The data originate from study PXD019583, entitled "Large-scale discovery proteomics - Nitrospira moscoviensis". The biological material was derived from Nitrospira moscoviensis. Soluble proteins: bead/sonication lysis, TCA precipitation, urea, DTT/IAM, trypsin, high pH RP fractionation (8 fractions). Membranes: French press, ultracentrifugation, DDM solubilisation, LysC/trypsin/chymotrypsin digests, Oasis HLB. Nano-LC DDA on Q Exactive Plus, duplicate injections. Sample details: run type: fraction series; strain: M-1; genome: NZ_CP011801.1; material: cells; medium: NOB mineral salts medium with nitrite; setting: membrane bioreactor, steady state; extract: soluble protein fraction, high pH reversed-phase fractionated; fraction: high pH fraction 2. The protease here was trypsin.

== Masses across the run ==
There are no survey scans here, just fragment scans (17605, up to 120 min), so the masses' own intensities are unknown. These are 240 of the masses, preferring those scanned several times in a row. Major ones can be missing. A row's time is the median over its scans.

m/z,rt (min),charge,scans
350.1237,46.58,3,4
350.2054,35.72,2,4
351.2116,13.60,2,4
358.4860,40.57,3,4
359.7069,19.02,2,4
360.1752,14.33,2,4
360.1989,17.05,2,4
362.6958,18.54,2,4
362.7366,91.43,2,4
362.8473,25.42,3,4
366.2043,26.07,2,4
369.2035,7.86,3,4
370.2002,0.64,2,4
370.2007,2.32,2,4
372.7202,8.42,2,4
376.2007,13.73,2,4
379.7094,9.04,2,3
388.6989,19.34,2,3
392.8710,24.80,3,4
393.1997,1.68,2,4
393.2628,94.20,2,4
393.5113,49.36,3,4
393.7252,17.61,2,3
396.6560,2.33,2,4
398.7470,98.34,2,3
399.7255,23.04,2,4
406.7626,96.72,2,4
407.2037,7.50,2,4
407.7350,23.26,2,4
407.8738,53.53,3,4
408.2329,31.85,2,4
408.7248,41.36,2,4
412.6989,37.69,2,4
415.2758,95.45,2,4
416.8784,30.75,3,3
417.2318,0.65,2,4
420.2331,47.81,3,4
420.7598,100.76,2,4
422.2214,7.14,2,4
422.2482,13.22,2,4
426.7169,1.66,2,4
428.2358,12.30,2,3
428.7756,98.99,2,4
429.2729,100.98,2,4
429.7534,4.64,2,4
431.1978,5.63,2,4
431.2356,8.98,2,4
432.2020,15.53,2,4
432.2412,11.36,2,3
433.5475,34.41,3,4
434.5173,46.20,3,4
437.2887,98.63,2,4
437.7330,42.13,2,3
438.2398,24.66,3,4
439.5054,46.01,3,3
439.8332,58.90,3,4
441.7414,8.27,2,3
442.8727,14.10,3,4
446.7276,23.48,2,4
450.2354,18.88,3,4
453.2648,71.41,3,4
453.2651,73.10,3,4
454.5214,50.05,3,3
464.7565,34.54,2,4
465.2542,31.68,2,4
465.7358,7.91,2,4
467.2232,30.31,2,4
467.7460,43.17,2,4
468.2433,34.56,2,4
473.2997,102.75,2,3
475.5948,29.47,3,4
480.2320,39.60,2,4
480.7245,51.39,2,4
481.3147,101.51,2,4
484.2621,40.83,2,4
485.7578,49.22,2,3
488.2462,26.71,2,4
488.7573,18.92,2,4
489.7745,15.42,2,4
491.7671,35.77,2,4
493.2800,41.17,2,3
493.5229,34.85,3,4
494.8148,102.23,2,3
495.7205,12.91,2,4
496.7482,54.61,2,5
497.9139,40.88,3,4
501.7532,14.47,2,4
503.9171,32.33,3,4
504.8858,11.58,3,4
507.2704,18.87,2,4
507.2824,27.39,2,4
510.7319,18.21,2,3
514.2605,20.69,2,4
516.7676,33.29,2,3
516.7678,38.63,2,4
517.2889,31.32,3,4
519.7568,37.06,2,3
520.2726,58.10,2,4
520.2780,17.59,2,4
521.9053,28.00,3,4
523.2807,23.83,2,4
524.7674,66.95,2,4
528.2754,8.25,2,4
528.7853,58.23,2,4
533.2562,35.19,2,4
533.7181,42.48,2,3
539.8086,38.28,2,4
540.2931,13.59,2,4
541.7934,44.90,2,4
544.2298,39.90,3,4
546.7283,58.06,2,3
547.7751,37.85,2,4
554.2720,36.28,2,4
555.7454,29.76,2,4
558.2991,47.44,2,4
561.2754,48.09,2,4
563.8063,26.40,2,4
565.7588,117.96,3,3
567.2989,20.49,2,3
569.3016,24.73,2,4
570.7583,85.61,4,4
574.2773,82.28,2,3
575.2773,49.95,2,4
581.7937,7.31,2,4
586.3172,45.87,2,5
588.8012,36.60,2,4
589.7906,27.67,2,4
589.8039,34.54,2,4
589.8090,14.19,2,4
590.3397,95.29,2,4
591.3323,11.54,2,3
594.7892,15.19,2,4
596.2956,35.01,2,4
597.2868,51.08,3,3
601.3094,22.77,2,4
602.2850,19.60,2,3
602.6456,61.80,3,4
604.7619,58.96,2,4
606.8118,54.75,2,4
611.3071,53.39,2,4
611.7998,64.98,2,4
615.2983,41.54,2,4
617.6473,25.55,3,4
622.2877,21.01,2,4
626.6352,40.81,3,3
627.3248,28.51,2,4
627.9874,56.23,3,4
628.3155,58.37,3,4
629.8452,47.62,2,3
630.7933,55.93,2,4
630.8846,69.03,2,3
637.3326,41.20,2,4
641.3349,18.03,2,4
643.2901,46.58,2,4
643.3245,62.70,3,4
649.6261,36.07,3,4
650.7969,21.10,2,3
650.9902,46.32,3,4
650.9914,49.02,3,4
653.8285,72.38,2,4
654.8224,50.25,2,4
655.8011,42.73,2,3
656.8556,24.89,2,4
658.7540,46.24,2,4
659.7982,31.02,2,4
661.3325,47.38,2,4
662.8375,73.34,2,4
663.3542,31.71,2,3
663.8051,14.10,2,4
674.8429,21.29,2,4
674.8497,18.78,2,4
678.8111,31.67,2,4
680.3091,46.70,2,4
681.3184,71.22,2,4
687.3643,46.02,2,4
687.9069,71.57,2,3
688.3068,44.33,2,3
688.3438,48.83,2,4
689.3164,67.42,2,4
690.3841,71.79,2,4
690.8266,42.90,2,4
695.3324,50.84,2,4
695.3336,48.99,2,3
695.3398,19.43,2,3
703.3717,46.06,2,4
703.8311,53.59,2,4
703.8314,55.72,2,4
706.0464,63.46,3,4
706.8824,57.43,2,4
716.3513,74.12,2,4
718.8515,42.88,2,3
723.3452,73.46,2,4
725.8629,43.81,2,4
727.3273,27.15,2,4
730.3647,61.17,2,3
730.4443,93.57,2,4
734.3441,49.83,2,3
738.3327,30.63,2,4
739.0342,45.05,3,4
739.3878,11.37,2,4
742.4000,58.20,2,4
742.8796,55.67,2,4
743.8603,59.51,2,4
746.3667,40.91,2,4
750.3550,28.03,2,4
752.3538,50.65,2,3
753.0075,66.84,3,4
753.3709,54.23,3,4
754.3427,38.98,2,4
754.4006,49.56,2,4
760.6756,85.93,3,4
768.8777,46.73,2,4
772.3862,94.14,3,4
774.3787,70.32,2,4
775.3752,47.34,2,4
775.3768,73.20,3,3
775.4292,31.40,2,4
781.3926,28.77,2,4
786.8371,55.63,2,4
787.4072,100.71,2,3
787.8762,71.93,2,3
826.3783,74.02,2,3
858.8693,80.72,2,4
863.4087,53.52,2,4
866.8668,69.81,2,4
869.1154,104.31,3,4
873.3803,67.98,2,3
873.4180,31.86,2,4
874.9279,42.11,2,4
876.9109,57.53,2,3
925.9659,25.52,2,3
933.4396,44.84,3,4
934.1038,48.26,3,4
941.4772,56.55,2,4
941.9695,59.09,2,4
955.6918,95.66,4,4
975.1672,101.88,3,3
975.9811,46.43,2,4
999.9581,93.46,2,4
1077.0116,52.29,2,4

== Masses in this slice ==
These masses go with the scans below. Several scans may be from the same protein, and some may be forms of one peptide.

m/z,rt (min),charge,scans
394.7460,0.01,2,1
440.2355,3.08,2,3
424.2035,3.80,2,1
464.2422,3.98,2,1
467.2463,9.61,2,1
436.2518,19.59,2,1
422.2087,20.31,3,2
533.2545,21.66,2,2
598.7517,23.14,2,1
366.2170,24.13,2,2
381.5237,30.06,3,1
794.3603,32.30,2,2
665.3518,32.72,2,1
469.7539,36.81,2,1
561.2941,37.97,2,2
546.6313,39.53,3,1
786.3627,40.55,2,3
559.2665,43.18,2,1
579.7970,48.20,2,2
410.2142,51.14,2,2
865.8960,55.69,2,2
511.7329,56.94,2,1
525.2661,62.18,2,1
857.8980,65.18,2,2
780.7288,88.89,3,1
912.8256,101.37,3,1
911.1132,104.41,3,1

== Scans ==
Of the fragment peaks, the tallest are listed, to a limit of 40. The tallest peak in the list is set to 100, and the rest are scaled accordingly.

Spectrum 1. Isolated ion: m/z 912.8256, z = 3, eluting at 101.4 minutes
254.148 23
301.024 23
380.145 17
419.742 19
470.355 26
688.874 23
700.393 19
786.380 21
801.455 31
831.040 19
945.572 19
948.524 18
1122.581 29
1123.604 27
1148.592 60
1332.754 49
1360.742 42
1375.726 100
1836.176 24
Assignment: RLSELGISYEIVPGVSSFTAAAAALGR isolated at M+1 [60%]
Peak labels:
y_9 801.46
y_10 948.52
y_12 1122.58
y_15 1375.73
b_10 1148.59
b_12 1360.74
b_8-H2O^2+ 419.74
a_12 1332.75
int VPG 254.15
int SYE 380.15

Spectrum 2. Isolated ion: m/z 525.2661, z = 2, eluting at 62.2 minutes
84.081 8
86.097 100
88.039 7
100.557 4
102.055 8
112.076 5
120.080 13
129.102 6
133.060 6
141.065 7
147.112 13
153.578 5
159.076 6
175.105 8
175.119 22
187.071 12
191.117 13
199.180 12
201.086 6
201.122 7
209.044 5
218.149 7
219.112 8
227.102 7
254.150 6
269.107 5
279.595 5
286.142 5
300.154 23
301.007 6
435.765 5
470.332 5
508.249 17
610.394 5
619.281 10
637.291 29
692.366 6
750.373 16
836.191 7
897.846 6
Assignment: ADLIEAFDR [99%]
Peak labels:
y_1 175.12
y_4 508.25
y_5 637.29
y_6 750.37
b_2 187.07
b_3 300.15
y_5-H2O 619.28
a_2 159.08
int AF-CO 191.12
int EA 201.09
int AF 219.11
Imm-L/I 86.10
Imm-D 88.04
Imm-E 102.06
Imm-F 120.08

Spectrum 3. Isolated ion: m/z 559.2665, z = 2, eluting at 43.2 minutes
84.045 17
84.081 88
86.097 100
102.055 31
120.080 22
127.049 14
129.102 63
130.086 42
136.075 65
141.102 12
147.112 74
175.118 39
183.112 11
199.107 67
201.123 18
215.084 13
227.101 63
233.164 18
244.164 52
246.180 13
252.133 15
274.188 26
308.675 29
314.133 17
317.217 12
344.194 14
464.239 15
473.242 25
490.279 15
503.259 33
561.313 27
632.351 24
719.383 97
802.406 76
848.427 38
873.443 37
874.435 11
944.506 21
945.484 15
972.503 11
Assignment: GDPESAAAMLR [99%]
Peak labels:
y_1 175.12
y_4 490.28
y_5 561.31
y_6 632.35
y_7 719.38
y_8 848.43
y_9 945.48
y_9^2+ 473.24
y_9-H2O^2+ 464.24
int PES 314.13
Imm-E-H2O 84.05
Imm-L/I 86.10
Imm-E 102.06

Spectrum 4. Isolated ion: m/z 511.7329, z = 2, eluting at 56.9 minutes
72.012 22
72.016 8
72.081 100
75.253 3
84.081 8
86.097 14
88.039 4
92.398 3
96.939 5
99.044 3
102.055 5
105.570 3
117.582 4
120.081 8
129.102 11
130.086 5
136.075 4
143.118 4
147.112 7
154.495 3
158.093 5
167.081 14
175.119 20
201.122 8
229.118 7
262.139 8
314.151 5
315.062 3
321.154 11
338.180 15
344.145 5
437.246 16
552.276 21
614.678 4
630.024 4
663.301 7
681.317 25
Assignment: (pyro)-QMVEDVYR [99%]
Peak labels:
y_1 175.12
y_2 338.18
y_3 437.25
y_4 552.28
y_5 681.32
y_1-NH3 158.09
y_2-NH3 321.15
y_5-H2O 663.30
a_3 314.15
int VE-CO 201.12
int VE 229.12
int VED 344.15
Imm-V 72.08
Imm-D 88.04
Imm-E 102.06
Imm-Y 136.08

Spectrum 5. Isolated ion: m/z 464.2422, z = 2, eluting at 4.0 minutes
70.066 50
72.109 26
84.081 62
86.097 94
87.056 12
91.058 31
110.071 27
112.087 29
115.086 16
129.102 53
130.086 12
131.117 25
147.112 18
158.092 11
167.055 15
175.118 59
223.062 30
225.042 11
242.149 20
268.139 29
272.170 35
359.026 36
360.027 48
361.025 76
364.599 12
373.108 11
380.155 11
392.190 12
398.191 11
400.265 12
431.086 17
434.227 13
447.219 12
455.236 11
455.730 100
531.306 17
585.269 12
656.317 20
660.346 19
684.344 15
Assignment: (pyro)-QREMKPR [99%]
Peak labels:
y_1 175.12
y_2 272.17
y_3 400.27
y_4 531.31
y_5 660.35
b_2 268.14
b_5 656.32
y_1-NH3 158.09
b_3-NH3 380.16
p-H2O^2+ 455.24
p-NH3^2+ 455.73
Imm-P 70.07
Imm-K-NH3 84.08
Imm-R-NH3 112.09

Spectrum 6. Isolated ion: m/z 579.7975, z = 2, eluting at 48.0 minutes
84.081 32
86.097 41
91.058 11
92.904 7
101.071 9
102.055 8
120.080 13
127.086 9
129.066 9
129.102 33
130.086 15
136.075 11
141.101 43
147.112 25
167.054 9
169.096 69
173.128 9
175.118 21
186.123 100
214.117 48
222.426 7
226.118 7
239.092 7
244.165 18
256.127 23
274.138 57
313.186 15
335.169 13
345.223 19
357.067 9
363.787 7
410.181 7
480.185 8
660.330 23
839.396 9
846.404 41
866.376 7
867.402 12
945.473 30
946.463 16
Assignment: NVVWAEDAVR [99%]
Peak labels:
y_1 175.12
y_3 345.22
y_6 660.33
y_7 846.40
y_8 945.47
b_2 214.12
b_3 313.19
b_8-H2O 867.40
a_2 186.12
Imm-E 102.06

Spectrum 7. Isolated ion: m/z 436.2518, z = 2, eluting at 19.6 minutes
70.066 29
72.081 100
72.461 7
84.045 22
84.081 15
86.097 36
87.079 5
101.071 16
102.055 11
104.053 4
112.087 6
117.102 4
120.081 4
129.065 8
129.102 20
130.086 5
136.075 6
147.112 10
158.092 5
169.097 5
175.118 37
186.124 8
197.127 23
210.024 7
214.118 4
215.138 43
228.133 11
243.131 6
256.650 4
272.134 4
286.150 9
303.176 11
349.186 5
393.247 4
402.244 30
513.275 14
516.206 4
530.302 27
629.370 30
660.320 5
Assignment: EIVQVQR [99%]
Peak labels:
y_1 175.12
y_2 303.18
y_3 402.24
y_4 530.30
y_5 629.37
b_2 243.13
y_1-NH3 158.09
y_2-NH3 286.15
y_4-NH3 513.28
a_1 102.06
a_2 215.14
int VQ 228.13
Imm-V 72.08
Imm-E-H2O 84.05
Imm-L/I 86.10
Imm-Q 101.07
Imm-R-NH3 112.09

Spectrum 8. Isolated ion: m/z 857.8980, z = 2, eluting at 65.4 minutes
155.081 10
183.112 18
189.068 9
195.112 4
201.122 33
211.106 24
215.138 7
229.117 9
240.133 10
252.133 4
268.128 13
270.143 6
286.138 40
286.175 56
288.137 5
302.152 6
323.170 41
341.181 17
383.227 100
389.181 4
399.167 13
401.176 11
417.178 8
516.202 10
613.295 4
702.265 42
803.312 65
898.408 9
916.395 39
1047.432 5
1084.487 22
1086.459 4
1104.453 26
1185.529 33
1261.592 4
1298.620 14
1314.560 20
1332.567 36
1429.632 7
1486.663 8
Assignment: EVGMLTGEDREDPPGL [90%]
Peak labels:
y_3 286.18
y_4 383.23
y_10 1084.49
y_11 1185.53
y_12 1298.62
b_2 229.12
b_3 286.14
b_4 417.18
b_12 1332.57
b_13 1429.63
b_2-H2O 211.11
b_3-H2O 268.13
b_4-H2O 399.17
b_6-H2O 613.30
b_12-H2O 1314.56
a_2 201.12
a_4 389.18
int PG 155.08
int GM 189.07
int PP 195.11
int LT 215.14
int PPG 252.13
int VGM 288.14
int GML 302.15
int EDR 401.18
int DRED 516.20

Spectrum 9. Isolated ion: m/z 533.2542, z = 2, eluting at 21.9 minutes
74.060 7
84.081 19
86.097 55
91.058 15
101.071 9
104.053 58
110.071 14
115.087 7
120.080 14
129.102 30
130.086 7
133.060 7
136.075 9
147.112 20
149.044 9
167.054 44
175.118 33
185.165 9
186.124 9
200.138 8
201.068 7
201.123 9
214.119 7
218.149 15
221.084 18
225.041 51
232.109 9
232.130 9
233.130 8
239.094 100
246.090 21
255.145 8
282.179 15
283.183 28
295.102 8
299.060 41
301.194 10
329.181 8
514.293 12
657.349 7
Assignment: MNVM(ox)QVEAK [90%]
Peak labels:
y_1 147.11
y_2 218.15
b_2 246.09
y_1-H2O 129.10
y_1-NH3 130.09
y_2-H2O 200.14
y_2-NH3 201.12
y_3-H2O 329.18
Imm-K-NH3 84.08
Imm-Q 101.07
Imm-M 104.05

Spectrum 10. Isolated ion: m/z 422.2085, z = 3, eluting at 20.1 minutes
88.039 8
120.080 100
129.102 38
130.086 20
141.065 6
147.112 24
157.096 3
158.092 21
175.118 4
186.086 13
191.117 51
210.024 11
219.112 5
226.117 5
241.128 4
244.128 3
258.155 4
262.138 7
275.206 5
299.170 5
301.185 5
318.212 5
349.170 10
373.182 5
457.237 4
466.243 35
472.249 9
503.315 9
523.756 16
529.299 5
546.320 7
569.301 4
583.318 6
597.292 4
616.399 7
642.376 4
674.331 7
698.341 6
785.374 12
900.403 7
Assignment: AFDTRPVESDK [99%]
Peak labels:
y_1 147.11
y_2 262.14
y_3 349.17
y_6 674.33
y_8^2+ 466.24
y_9^2+ 523.76
y_10^2+ 597.29
b_2 219.11
y_1-H2O 129.10
y_1-NH3 130.09
y_2-H2O 244.13
y_8-H2O^2+ 457.24
a_2 191.12
int TR 258.16
int DTR 373.18
Imm-D 88.04
Imm-F 120.08

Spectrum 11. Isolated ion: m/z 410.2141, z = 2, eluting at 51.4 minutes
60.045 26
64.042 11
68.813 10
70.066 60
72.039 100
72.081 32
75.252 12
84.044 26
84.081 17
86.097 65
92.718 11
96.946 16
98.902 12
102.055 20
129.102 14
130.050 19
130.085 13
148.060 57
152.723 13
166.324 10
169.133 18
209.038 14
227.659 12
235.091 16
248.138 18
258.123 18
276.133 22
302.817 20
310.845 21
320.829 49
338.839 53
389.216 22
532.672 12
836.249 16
Assignment: QFIPVSE [90%]
Peak labels:
y_1 148.06
y_2 235.09
b_2 276.13
b_3 389.22
y_1-H2O 130.05
b_2-H2O 258.12
a_2 248.14
Imm-S 60.05
Imm-P 70.07
Imm-V 72.08
Imm-E-H2O 84.04
Imm-L/I 86.10
Imm-E 102.06

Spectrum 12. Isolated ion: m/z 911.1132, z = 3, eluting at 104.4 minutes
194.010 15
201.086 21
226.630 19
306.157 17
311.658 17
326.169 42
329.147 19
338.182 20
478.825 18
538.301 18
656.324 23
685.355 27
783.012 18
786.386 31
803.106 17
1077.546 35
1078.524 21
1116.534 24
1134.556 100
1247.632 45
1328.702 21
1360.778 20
Assignment: GSSPIDVGQAMAEGAILGTYQFTVYR [90%]
Peak labels:
y_2 338.18
y_4 538.30
y_5 685.36
y_8 1077.55
y_9 1134.56
y_10 1247.63
b_4 329.15
b_7 656.32
y_9-H2O 1116.53
int AE 201.09
int PID 326.17

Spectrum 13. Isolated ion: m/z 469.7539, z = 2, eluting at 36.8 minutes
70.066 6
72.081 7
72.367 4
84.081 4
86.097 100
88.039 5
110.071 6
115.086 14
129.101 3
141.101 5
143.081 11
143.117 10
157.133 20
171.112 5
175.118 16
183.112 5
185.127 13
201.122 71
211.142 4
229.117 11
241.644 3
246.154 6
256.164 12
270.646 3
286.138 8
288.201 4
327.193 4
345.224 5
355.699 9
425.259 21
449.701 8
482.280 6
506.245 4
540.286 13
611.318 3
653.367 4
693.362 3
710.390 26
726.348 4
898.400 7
Assignment: DLGLDHIR [99%]
Peak labels:
y_1 175.12
y_2 288.20
y_3 425.26
y_4 540.29
y_4^2+ 270.65
y_5 653.37
y_6 710.39
y_6^2+ 355.70
b_2 229.12
b_3 286.14
y_6-NH3 693.36
a_1 88.04
a_2 201.12
int LG-CO 143.12
int LG 171.11
Imm-L/I 86.10
Imm-H 110.07
Looks chimeric with: AALAALGDDEHVAR [z=3] - b_2 143.08, y_2 246.15, b_3 256.16, y_3 345.22, y_4 482.28, y_5 611.32, y_6 726.35, y_8 898.40

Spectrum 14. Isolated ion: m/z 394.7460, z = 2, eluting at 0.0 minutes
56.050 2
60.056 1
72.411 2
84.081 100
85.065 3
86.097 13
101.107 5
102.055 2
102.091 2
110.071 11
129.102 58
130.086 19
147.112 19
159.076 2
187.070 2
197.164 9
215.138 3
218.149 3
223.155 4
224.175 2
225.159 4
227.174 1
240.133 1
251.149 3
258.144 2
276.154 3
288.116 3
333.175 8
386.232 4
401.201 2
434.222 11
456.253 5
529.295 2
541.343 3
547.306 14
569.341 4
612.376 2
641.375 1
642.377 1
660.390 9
Assignment: KLLTGEK [99%]
Peak labels:
y_1 147.11
y_2 276.15
y_3 333.18
y_4 434.22
y_5 547.31
y_6 660.39
b_6 642.38
y_1-H2O 129.10
y_1-NH3 130.09
y_2-H2O 258.14
y_5-H2O 529.30
b_2-H2O 224.18
b_2-NH3 225.16
a_1 101.11
p-NH3^2+ 386.23
int TGE 288.12
int LTGE 401.20
Imm-K-NH3 84.08
Imm-L/I 86.10
Imm-E 102.06

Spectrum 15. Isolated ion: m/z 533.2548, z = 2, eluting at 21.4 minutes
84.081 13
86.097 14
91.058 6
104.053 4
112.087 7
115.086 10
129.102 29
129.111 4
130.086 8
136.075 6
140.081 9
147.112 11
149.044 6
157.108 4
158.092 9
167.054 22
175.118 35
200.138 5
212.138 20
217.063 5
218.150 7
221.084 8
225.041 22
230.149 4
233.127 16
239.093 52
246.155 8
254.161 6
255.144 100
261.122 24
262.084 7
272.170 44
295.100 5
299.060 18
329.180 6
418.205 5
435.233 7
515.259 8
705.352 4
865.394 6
Assignment: M(ox)NVMQVEAK [85%]
Peak labels:
y_1 147.11
y_2 218.15
y_6 705.35
b_2 262.08
y_1-H2O 129.10
y_1-NH3 130.09
y_2-H2O 200.14
y_3-H2O 329.18
Imm-K-NH3 84.08
Imm-M 104.05

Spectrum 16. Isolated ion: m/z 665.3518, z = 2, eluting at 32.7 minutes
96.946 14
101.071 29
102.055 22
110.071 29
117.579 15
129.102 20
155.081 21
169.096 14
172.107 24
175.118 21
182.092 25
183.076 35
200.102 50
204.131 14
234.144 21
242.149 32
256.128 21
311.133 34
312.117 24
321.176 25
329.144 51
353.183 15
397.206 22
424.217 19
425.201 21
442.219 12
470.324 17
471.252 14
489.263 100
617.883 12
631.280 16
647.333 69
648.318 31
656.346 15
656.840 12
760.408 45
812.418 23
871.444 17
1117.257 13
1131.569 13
Assignment: QAEIQLGTPASSK [99%]
Peak labels:
y_2 234.14
y_3 321.18
y_5 489.26
y_7 647.33
y_8 760.41
b_2 200.10
b_3 329.14
y_1-H2O 129.10
y_5-H2O 471.25
y_9-NH3 871.44
b_2-H2O 182.09
b_2-NH3 183.08
b_3-H2O 311.13
b_3-NH3 312.12
b_4-H2O 424.22
b_4-NH3 425.20
a_1 101.07
a_2 172.11
p-H2O^2+ 656.35
p-NH3^2+ 656.84
int PA 169.10
int IQ 242.15
int GTP 256.13
Imm-E 102.06

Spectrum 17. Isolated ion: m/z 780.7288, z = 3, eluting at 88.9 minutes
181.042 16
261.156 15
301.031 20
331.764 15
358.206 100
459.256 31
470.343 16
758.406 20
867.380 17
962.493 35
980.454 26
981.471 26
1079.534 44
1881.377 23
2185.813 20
Assignment: IADQVNHMAVLWGFAEVTPNK [90%]
Peak labels:
y_2 261.16
y_3 358.21
y_4 459.26
y_7 758.41
y_9 962.49
b_9 980.45
b_10 1079.53

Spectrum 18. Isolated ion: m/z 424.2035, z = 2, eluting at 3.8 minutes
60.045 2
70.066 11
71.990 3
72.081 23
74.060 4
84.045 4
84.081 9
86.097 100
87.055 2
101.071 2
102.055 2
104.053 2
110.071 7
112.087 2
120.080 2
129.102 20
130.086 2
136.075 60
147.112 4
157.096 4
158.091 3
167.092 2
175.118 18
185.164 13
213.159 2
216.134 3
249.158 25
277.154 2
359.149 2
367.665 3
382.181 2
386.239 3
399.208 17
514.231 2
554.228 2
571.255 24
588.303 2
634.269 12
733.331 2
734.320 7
Assignment: LYGDSHR [99%]
Peak labels:
y_1 175.12
y_3 399.21
y_4 514.23
y_5 571.26
y_6 734.32
y_6^2+ 367.67
b_2 277.15
y_1-NH3 158.09
y_3-NH3 382.18
y_5-NH3 554.23
y_6-NH3^2+ 359.15
a_2 249.16
Imm-S 60.05
Imm-L/I 86.10
Imm-H 110.07
Imm-R-NH3 112.09
Imm-Y 136.08

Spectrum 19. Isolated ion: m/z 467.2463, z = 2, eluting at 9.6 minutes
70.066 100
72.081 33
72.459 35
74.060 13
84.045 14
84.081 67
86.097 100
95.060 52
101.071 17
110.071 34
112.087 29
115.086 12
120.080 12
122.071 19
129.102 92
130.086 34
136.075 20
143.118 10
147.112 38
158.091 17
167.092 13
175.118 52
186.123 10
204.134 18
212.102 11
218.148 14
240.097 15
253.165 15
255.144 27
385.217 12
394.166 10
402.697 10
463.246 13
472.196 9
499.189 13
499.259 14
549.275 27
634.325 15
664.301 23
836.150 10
Assignment: IRDNYPR [99%]
Peak labels:
y_1 175.12
y_4 549.28
y_5 664.30
b_3 385.22
b_4 499.26
y_1-NH3 158.09
y_2-NH3 255.14
b_2-NH3 253.17
Imm-P 70.07
Imm-L/I 86.10
Imm-R-NH3 112.09
Imm-Y 136.08

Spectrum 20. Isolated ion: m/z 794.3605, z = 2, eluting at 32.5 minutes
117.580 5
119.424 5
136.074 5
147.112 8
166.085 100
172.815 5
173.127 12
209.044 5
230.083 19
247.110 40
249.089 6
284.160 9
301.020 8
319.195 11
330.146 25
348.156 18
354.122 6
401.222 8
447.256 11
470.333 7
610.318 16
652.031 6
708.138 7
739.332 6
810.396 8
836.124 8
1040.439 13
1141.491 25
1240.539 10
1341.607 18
Assignment: VM(ox)TVTDDEAYQTAK [99%]
Peak labels:
y_1 147.11
y_3 319.20
y_4 447.26
y_5 610.32
y_7 810.40
y_9 1040.44
y_12 1341.61
b_2 247.11
b_3 348.16
b_3-CH4SO 284.16
b_3-H2O 330.15
int M(ox)T 249.09
Imm-Y 136.07

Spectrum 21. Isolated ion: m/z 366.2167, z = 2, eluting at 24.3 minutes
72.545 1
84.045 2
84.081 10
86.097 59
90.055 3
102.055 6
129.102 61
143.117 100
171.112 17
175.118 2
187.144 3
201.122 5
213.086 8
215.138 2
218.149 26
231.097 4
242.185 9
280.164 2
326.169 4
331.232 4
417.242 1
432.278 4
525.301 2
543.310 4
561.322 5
Assignment: GLETLKA [99%]
Peak labels:
y_1 90.06
y_2 218.15
y_3 331.23
y_4 432.28
y_5 561.32
b_2 171.11
y_2-NH3 201.12
y_5-H2O 543.31
a_2 143.12
int TL-CO 187.14
int ET-H2O 213.09
int TL 215.14
int ET 231.10
int LK 242.19
Imm-E-H2O 84.05
Imm-K-NH3 84.08
Imm-L/I 86.10
Imm-E 102.06

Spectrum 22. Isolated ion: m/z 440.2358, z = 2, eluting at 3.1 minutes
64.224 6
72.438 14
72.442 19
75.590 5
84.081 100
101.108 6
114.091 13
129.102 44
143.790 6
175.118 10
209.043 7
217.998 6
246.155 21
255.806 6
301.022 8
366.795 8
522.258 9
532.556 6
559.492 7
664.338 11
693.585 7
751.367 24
Assignment: KSAAFEAR [99%]
Peak labels:
y_1 175.12
y_2 246.16
y_6 664.34
y_7 751.37
a_1 101.11
Imm-K-NH3 84.08

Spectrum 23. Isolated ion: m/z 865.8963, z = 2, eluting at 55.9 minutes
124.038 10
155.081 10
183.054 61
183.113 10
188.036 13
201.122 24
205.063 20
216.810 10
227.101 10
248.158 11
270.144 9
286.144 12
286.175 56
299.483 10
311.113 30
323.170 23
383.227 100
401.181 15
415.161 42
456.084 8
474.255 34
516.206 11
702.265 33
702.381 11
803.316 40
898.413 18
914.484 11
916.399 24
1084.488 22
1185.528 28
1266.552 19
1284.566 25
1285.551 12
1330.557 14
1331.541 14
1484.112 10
Relative to scan 8, the neutral mass is about 16.00 Da heavier. The peaks in common include that scan's b_3, y_3, y_4, y_10 and y_11.
Assignment: EVGM(ox)LTGEDREDPPGL [90%]
Peak labels:
y_3 286.18
y_4 383.23
y_8 898.41
y_10 1084.49
y_11 1185.53
b_3 286.14
b_4-H2O 415.16
b_12-CH4SO 1284.57
b_12-H2O 1330.56
b_12-NH3 1331.54
a_2 201.12
int PG 155.08
int GM(ox) 205.06
int DRED 516.21

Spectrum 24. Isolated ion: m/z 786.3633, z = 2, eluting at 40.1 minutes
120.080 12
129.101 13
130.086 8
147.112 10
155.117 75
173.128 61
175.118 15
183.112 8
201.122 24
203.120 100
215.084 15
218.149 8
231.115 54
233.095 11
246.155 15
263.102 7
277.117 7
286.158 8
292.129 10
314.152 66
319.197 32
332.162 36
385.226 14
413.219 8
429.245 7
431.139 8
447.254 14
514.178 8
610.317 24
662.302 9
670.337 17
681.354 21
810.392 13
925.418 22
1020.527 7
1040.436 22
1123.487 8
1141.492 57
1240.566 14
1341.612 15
Compared with scan 20, this peptide measures about 15.99 Da lighter. The peaks in common include scan 20's y_1, y_3, y_4, y_5, y_7, y_9 and y_12. Moved by the same mass: scan 20's b_2 to 231.12, b_3 to 332.16.
Assignment: VMTVTDDEAYQTAK [99%]
Peak labels:
y_1 147.11
y_2 218.15
y_3 319.20
y_4 447.25
y_5 610.32
y_6 681.35
y_7 810.39
y_8 925.42
y_9 1040.44
y_10 1141.49
y_11 1240.57
y_12 1341.61
b_2 231.12
b_3 332.16
y_1-H2O 129.10
y_1-NH3 130.09
y_2-NH3 201.12
y_4-H2O 429.25
y_10-H2O 1123.49
y_12-H2O^2+ 662.30
b_3-H2O 314.15
b_4-H2O 413.22
a_2 203.12
int MT-H2O 215.08
int MT 233.10
int YQ 292.13
int DDEA 431.14

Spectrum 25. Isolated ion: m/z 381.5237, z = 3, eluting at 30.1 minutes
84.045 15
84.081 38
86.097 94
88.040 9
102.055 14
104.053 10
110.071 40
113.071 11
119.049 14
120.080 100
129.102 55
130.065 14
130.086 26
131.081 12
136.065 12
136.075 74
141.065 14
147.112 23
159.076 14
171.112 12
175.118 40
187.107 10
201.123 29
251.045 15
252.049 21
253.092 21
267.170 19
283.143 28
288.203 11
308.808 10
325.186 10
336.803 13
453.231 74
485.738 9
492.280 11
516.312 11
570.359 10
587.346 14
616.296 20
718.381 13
Assignment: ATDHMADIIR [99%]
Peak labels:
y_1 175.12
y_2 288.20
y_4 516.31
y_5 587.35
y_6 718.38
y_8^2+ 485.74
Imm-L/I 86.10
Imm-D 88.04
Imm-M 104.05
Imm-H 110.07

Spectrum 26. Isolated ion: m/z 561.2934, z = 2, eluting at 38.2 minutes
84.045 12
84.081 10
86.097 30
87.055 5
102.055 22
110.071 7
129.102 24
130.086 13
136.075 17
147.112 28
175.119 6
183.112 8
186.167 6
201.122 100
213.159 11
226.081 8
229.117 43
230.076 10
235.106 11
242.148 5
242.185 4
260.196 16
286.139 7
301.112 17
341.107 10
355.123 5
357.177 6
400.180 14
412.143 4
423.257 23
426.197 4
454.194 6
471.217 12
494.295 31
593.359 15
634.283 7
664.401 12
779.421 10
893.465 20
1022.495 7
Assignment: VENDAVAYIK [99%]
Peak labels:
y_1 147.11
y_2 260.20
y_3 423.26
y_4 494.30
y_5 593.36
y_6 664.40
y_7 779.42
y_8 893.47
y_9 1022.50
b_2 229.12
y_1-H2O 129.10
y_1-NH3 130.09
y_2-H2O 242.19
a_2 201.12
int ND 230.08
int AY 235.11
int AVA 242.15
int DAV 286.14
int NDA 301.11
int DAVA 357.18
int NDAV 400.18
Imm-E-H2O 84.05
Imm-K-NH3 84.08
Imm-L/I 86.10
Imm-N 87.06
Imm-E 102.06
Imm-Y 136.08

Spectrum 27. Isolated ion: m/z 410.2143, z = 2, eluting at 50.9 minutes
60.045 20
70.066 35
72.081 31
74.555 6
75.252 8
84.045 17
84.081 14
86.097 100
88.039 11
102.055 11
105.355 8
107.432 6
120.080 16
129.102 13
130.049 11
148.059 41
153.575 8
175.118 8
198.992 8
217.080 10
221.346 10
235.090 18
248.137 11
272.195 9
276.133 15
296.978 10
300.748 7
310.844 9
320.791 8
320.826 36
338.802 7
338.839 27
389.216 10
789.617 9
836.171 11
Same precursor as scan 11 and at about the same time. Recurring here: that scan's b_2, b_3, y_1 and y_2.
Assignment: QFIPVSE [80%]
Peak labels:
y_1 148.06
y_2 235.09
b_2 276.13
b_3 389.22
y_1-H2O 130.05
y_2-H2O 217.08
a_2 248.14
Imm-S 60.05
Imm-P 70.07
Imm-V 72.08
Imm-E-H2O 84.05
Imm-L/I 86.10
Imm-E 102.06
Imm-F 120.08

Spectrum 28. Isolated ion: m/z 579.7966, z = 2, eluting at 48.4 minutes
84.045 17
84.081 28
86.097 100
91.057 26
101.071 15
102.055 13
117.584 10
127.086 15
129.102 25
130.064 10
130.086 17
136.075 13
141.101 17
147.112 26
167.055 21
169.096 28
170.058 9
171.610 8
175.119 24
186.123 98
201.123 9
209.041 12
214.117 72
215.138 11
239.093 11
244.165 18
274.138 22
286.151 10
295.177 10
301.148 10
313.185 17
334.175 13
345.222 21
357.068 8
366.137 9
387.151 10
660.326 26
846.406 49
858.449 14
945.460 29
The same precursor as scan 6 and at about the same time. Shared peaks include scan 6's b_2, b_3, y_1, y_3, y_6 and y_7.
Assignment: NVVWAEDAVR [99%]
Peak labels:
y_1 175.12
y_3 345.22
y_6 660.33
y_7 846.41
b_2 214.12
b_3 313.19
b_3-H2O 295.18
a_2 186.12
int AEDA 387.15
Imm-E-H2O 84.05
Imm-E 102.06

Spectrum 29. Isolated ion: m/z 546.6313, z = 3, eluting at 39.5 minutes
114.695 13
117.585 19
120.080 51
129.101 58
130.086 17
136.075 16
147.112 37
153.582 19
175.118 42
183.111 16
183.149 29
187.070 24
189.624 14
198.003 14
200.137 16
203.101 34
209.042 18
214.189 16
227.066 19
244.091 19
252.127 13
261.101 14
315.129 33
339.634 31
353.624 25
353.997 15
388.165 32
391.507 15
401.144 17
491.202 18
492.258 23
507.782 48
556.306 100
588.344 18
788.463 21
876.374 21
Assignment: ADQVLPPETVVADRK [99%]
Peak labels:
y_1 147.11
y_5 588.34
y_7 788.46
y_9^2+ 507.78
y_10^2+ 556.31
b_2 187.07
b_3 315.13
y_1-H2O 129.10
y_1-NH3 130.09

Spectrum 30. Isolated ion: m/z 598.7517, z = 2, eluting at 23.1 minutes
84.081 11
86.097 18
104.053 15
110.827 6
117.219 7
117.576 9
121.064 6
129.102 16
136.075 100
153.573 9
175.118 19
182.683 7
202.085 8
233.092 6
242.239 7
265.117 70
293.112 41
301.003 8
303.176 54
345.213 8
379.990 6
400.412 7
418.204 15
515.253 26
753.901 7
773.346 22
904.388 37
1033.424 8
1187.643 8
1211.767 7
Assignment: YEMGNSPN(deam)GAR [99%]
Peak labels:
y_1 175.12
y_3 303.18
y_4 418.20
y_5 515.25
y_8 773.35
y_9 904.39
y_10 1033.42
b_2 293.11
a_2 265.12
Imm-M 104.05
Imm-Y 136.08

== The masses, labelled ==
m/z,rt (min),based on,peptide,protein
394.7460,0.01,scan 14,KLLTGEK,TIGR00266 family protein (A0A0K2GJ25)
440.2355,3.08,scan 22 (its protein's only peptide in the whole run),KSAAFEAR,HEAT repeat domain-containing protein (A0A0K2GD76) (rests on one peptide)
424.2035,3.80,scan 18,LYGDSHR,Uncharacterized protein (A0A0K2GBY4)
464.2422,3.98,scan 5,(pyro)-QREMKPR,Nitroreductase (A0A0K2G684)
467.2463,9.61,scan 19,IRDNYPR,Putative Extracellular ligand-binding receptor (A0A0K2GGK7)
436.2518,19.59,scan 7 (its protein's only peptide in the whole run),EIVQVQR,Radical SAM (Modular protein) (A0A0K2G7C9) (rests on one peptide)
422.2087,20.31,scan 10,AFDTRPVESDK,Nitroreductase (A0A0K2G684)
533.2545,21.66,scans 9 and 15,MNVM(ox)QVEAK,pepA
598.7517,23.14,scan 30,YEMGNSPN(deam)GAR,Lipoprotein SmpA/OmlA domain-containing protein (A0A0K2GJA1)
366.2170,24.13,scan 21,GLETLKA,rbr
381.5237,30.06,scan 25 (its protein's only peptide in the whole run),ATDHMADIIR,cysS (rests on one peptide)
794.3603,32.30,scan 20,VM(ox)TVTDDEAYQTAK,cysK
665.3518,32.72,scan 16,QAEIQLGTPASSK,Lipoprotein SmpA/OmlA domain-containing protein (A0A0K2GJA1)
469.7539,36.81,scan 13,DLGLDHIR,pepA
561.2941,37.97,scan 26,VENDAVAYIK,Membrane-bound serine protease (A0A0K2G882)
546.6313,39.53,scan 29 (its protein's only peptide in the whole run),ADQVLPPETVVADRK,ctpF (rests on one peptide)
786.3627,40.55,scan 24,VMTVTDDEAYQTAK,cysK
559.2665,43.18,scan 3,GDPESAAAMLR,Putative Extracellular ligand-binding receptor (A0A0K2GGK7)
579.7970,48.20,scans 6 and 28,NVVWAEDAVR,Membrane-bound serine protease (A0A0K2G882)
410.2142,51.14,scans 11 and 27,QFIPVSE,TIGR00266 family protein (A0A0K2GJ25)
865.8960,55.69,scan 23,EVGM(ox)LTGEDREDPPGL,Uncharacterized protein (A0A0K2GBY4)
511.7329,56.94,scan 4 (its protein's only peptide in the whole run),(pyro)-QMVEDVYR,RNA polymerase subunit sigma-24 (A0A0K2G7H5) (rests on one peptide)
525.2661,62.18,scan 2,ADLIEAFDR,czcA
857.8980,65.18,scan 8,EVGMLTGEDREDPPGL,Uncharacterized protein (A0A0K2GBY4)
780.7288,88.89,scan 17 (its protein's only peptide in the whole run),IADQVNHMAVLWGFAEVTPNK,atpC (rests on one peptide)
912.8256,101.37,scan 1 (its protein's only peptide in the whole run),RLSELGISYEIVPGVSSFTAAAAALGR isolated at M+1 (uncertain),"cobM, if the peptide is right (rests on one peptide)"
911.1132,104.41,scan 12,GSSPIDVGQAMAEGAILGTYQFTVYR,pepA

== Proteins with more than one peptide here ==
- Scans 3 and 19: 2 peptides of Putative Extracellular ligand-binding receptor (NITMOv2_3703, A0A0K2GGK7). These scans cover residues 59-69 and 214-220 of its 651 residues.
- Scans 5 and 10: 2 peptides of Nitroreductase (NITMOv2_0027, A0A0K2G684). These scans cover residues 23-33 and 171-177 of its 197 residues.
- Scans 6, 26 and 28: 2 peptides of Membrane-bound serine protease (NITMOv2_0376, A0A0K2G882). These scans cover residues 155-164 and 173-182 of its 446 residues.
- Scans 8, 18 and 23: 2 peptides of Uncharacterized protein (NITMOv2_1962, A0A0K2GBY4). These scans cover residues 51-57 and 114-129 of its 129 residues.
- Scans 9, 12, 13 and 15: 3 peptides of Probable cytosol aminopeptidase (pepA, A0A0K2G6Y2). These scans cover residues 1-9, 87-94 and 123-148 of its 502 residues.
- Scans 11 and 14: 2 peptides of TIGR00266 family protein (NITMOv2_4561, A0A0K2GJ25). These scans cover residues 55-61 and 221-227 of its 227 residues. Scan 27 may belong here too.
- Scans 16 and 30: 2 peptides of Lipoprotein SmpA/OmlA domain-containing protein (NITMOv2_4555, A0A0K2GJA1). These scans cover residues 44-56 and 69-79 of its 165 residues.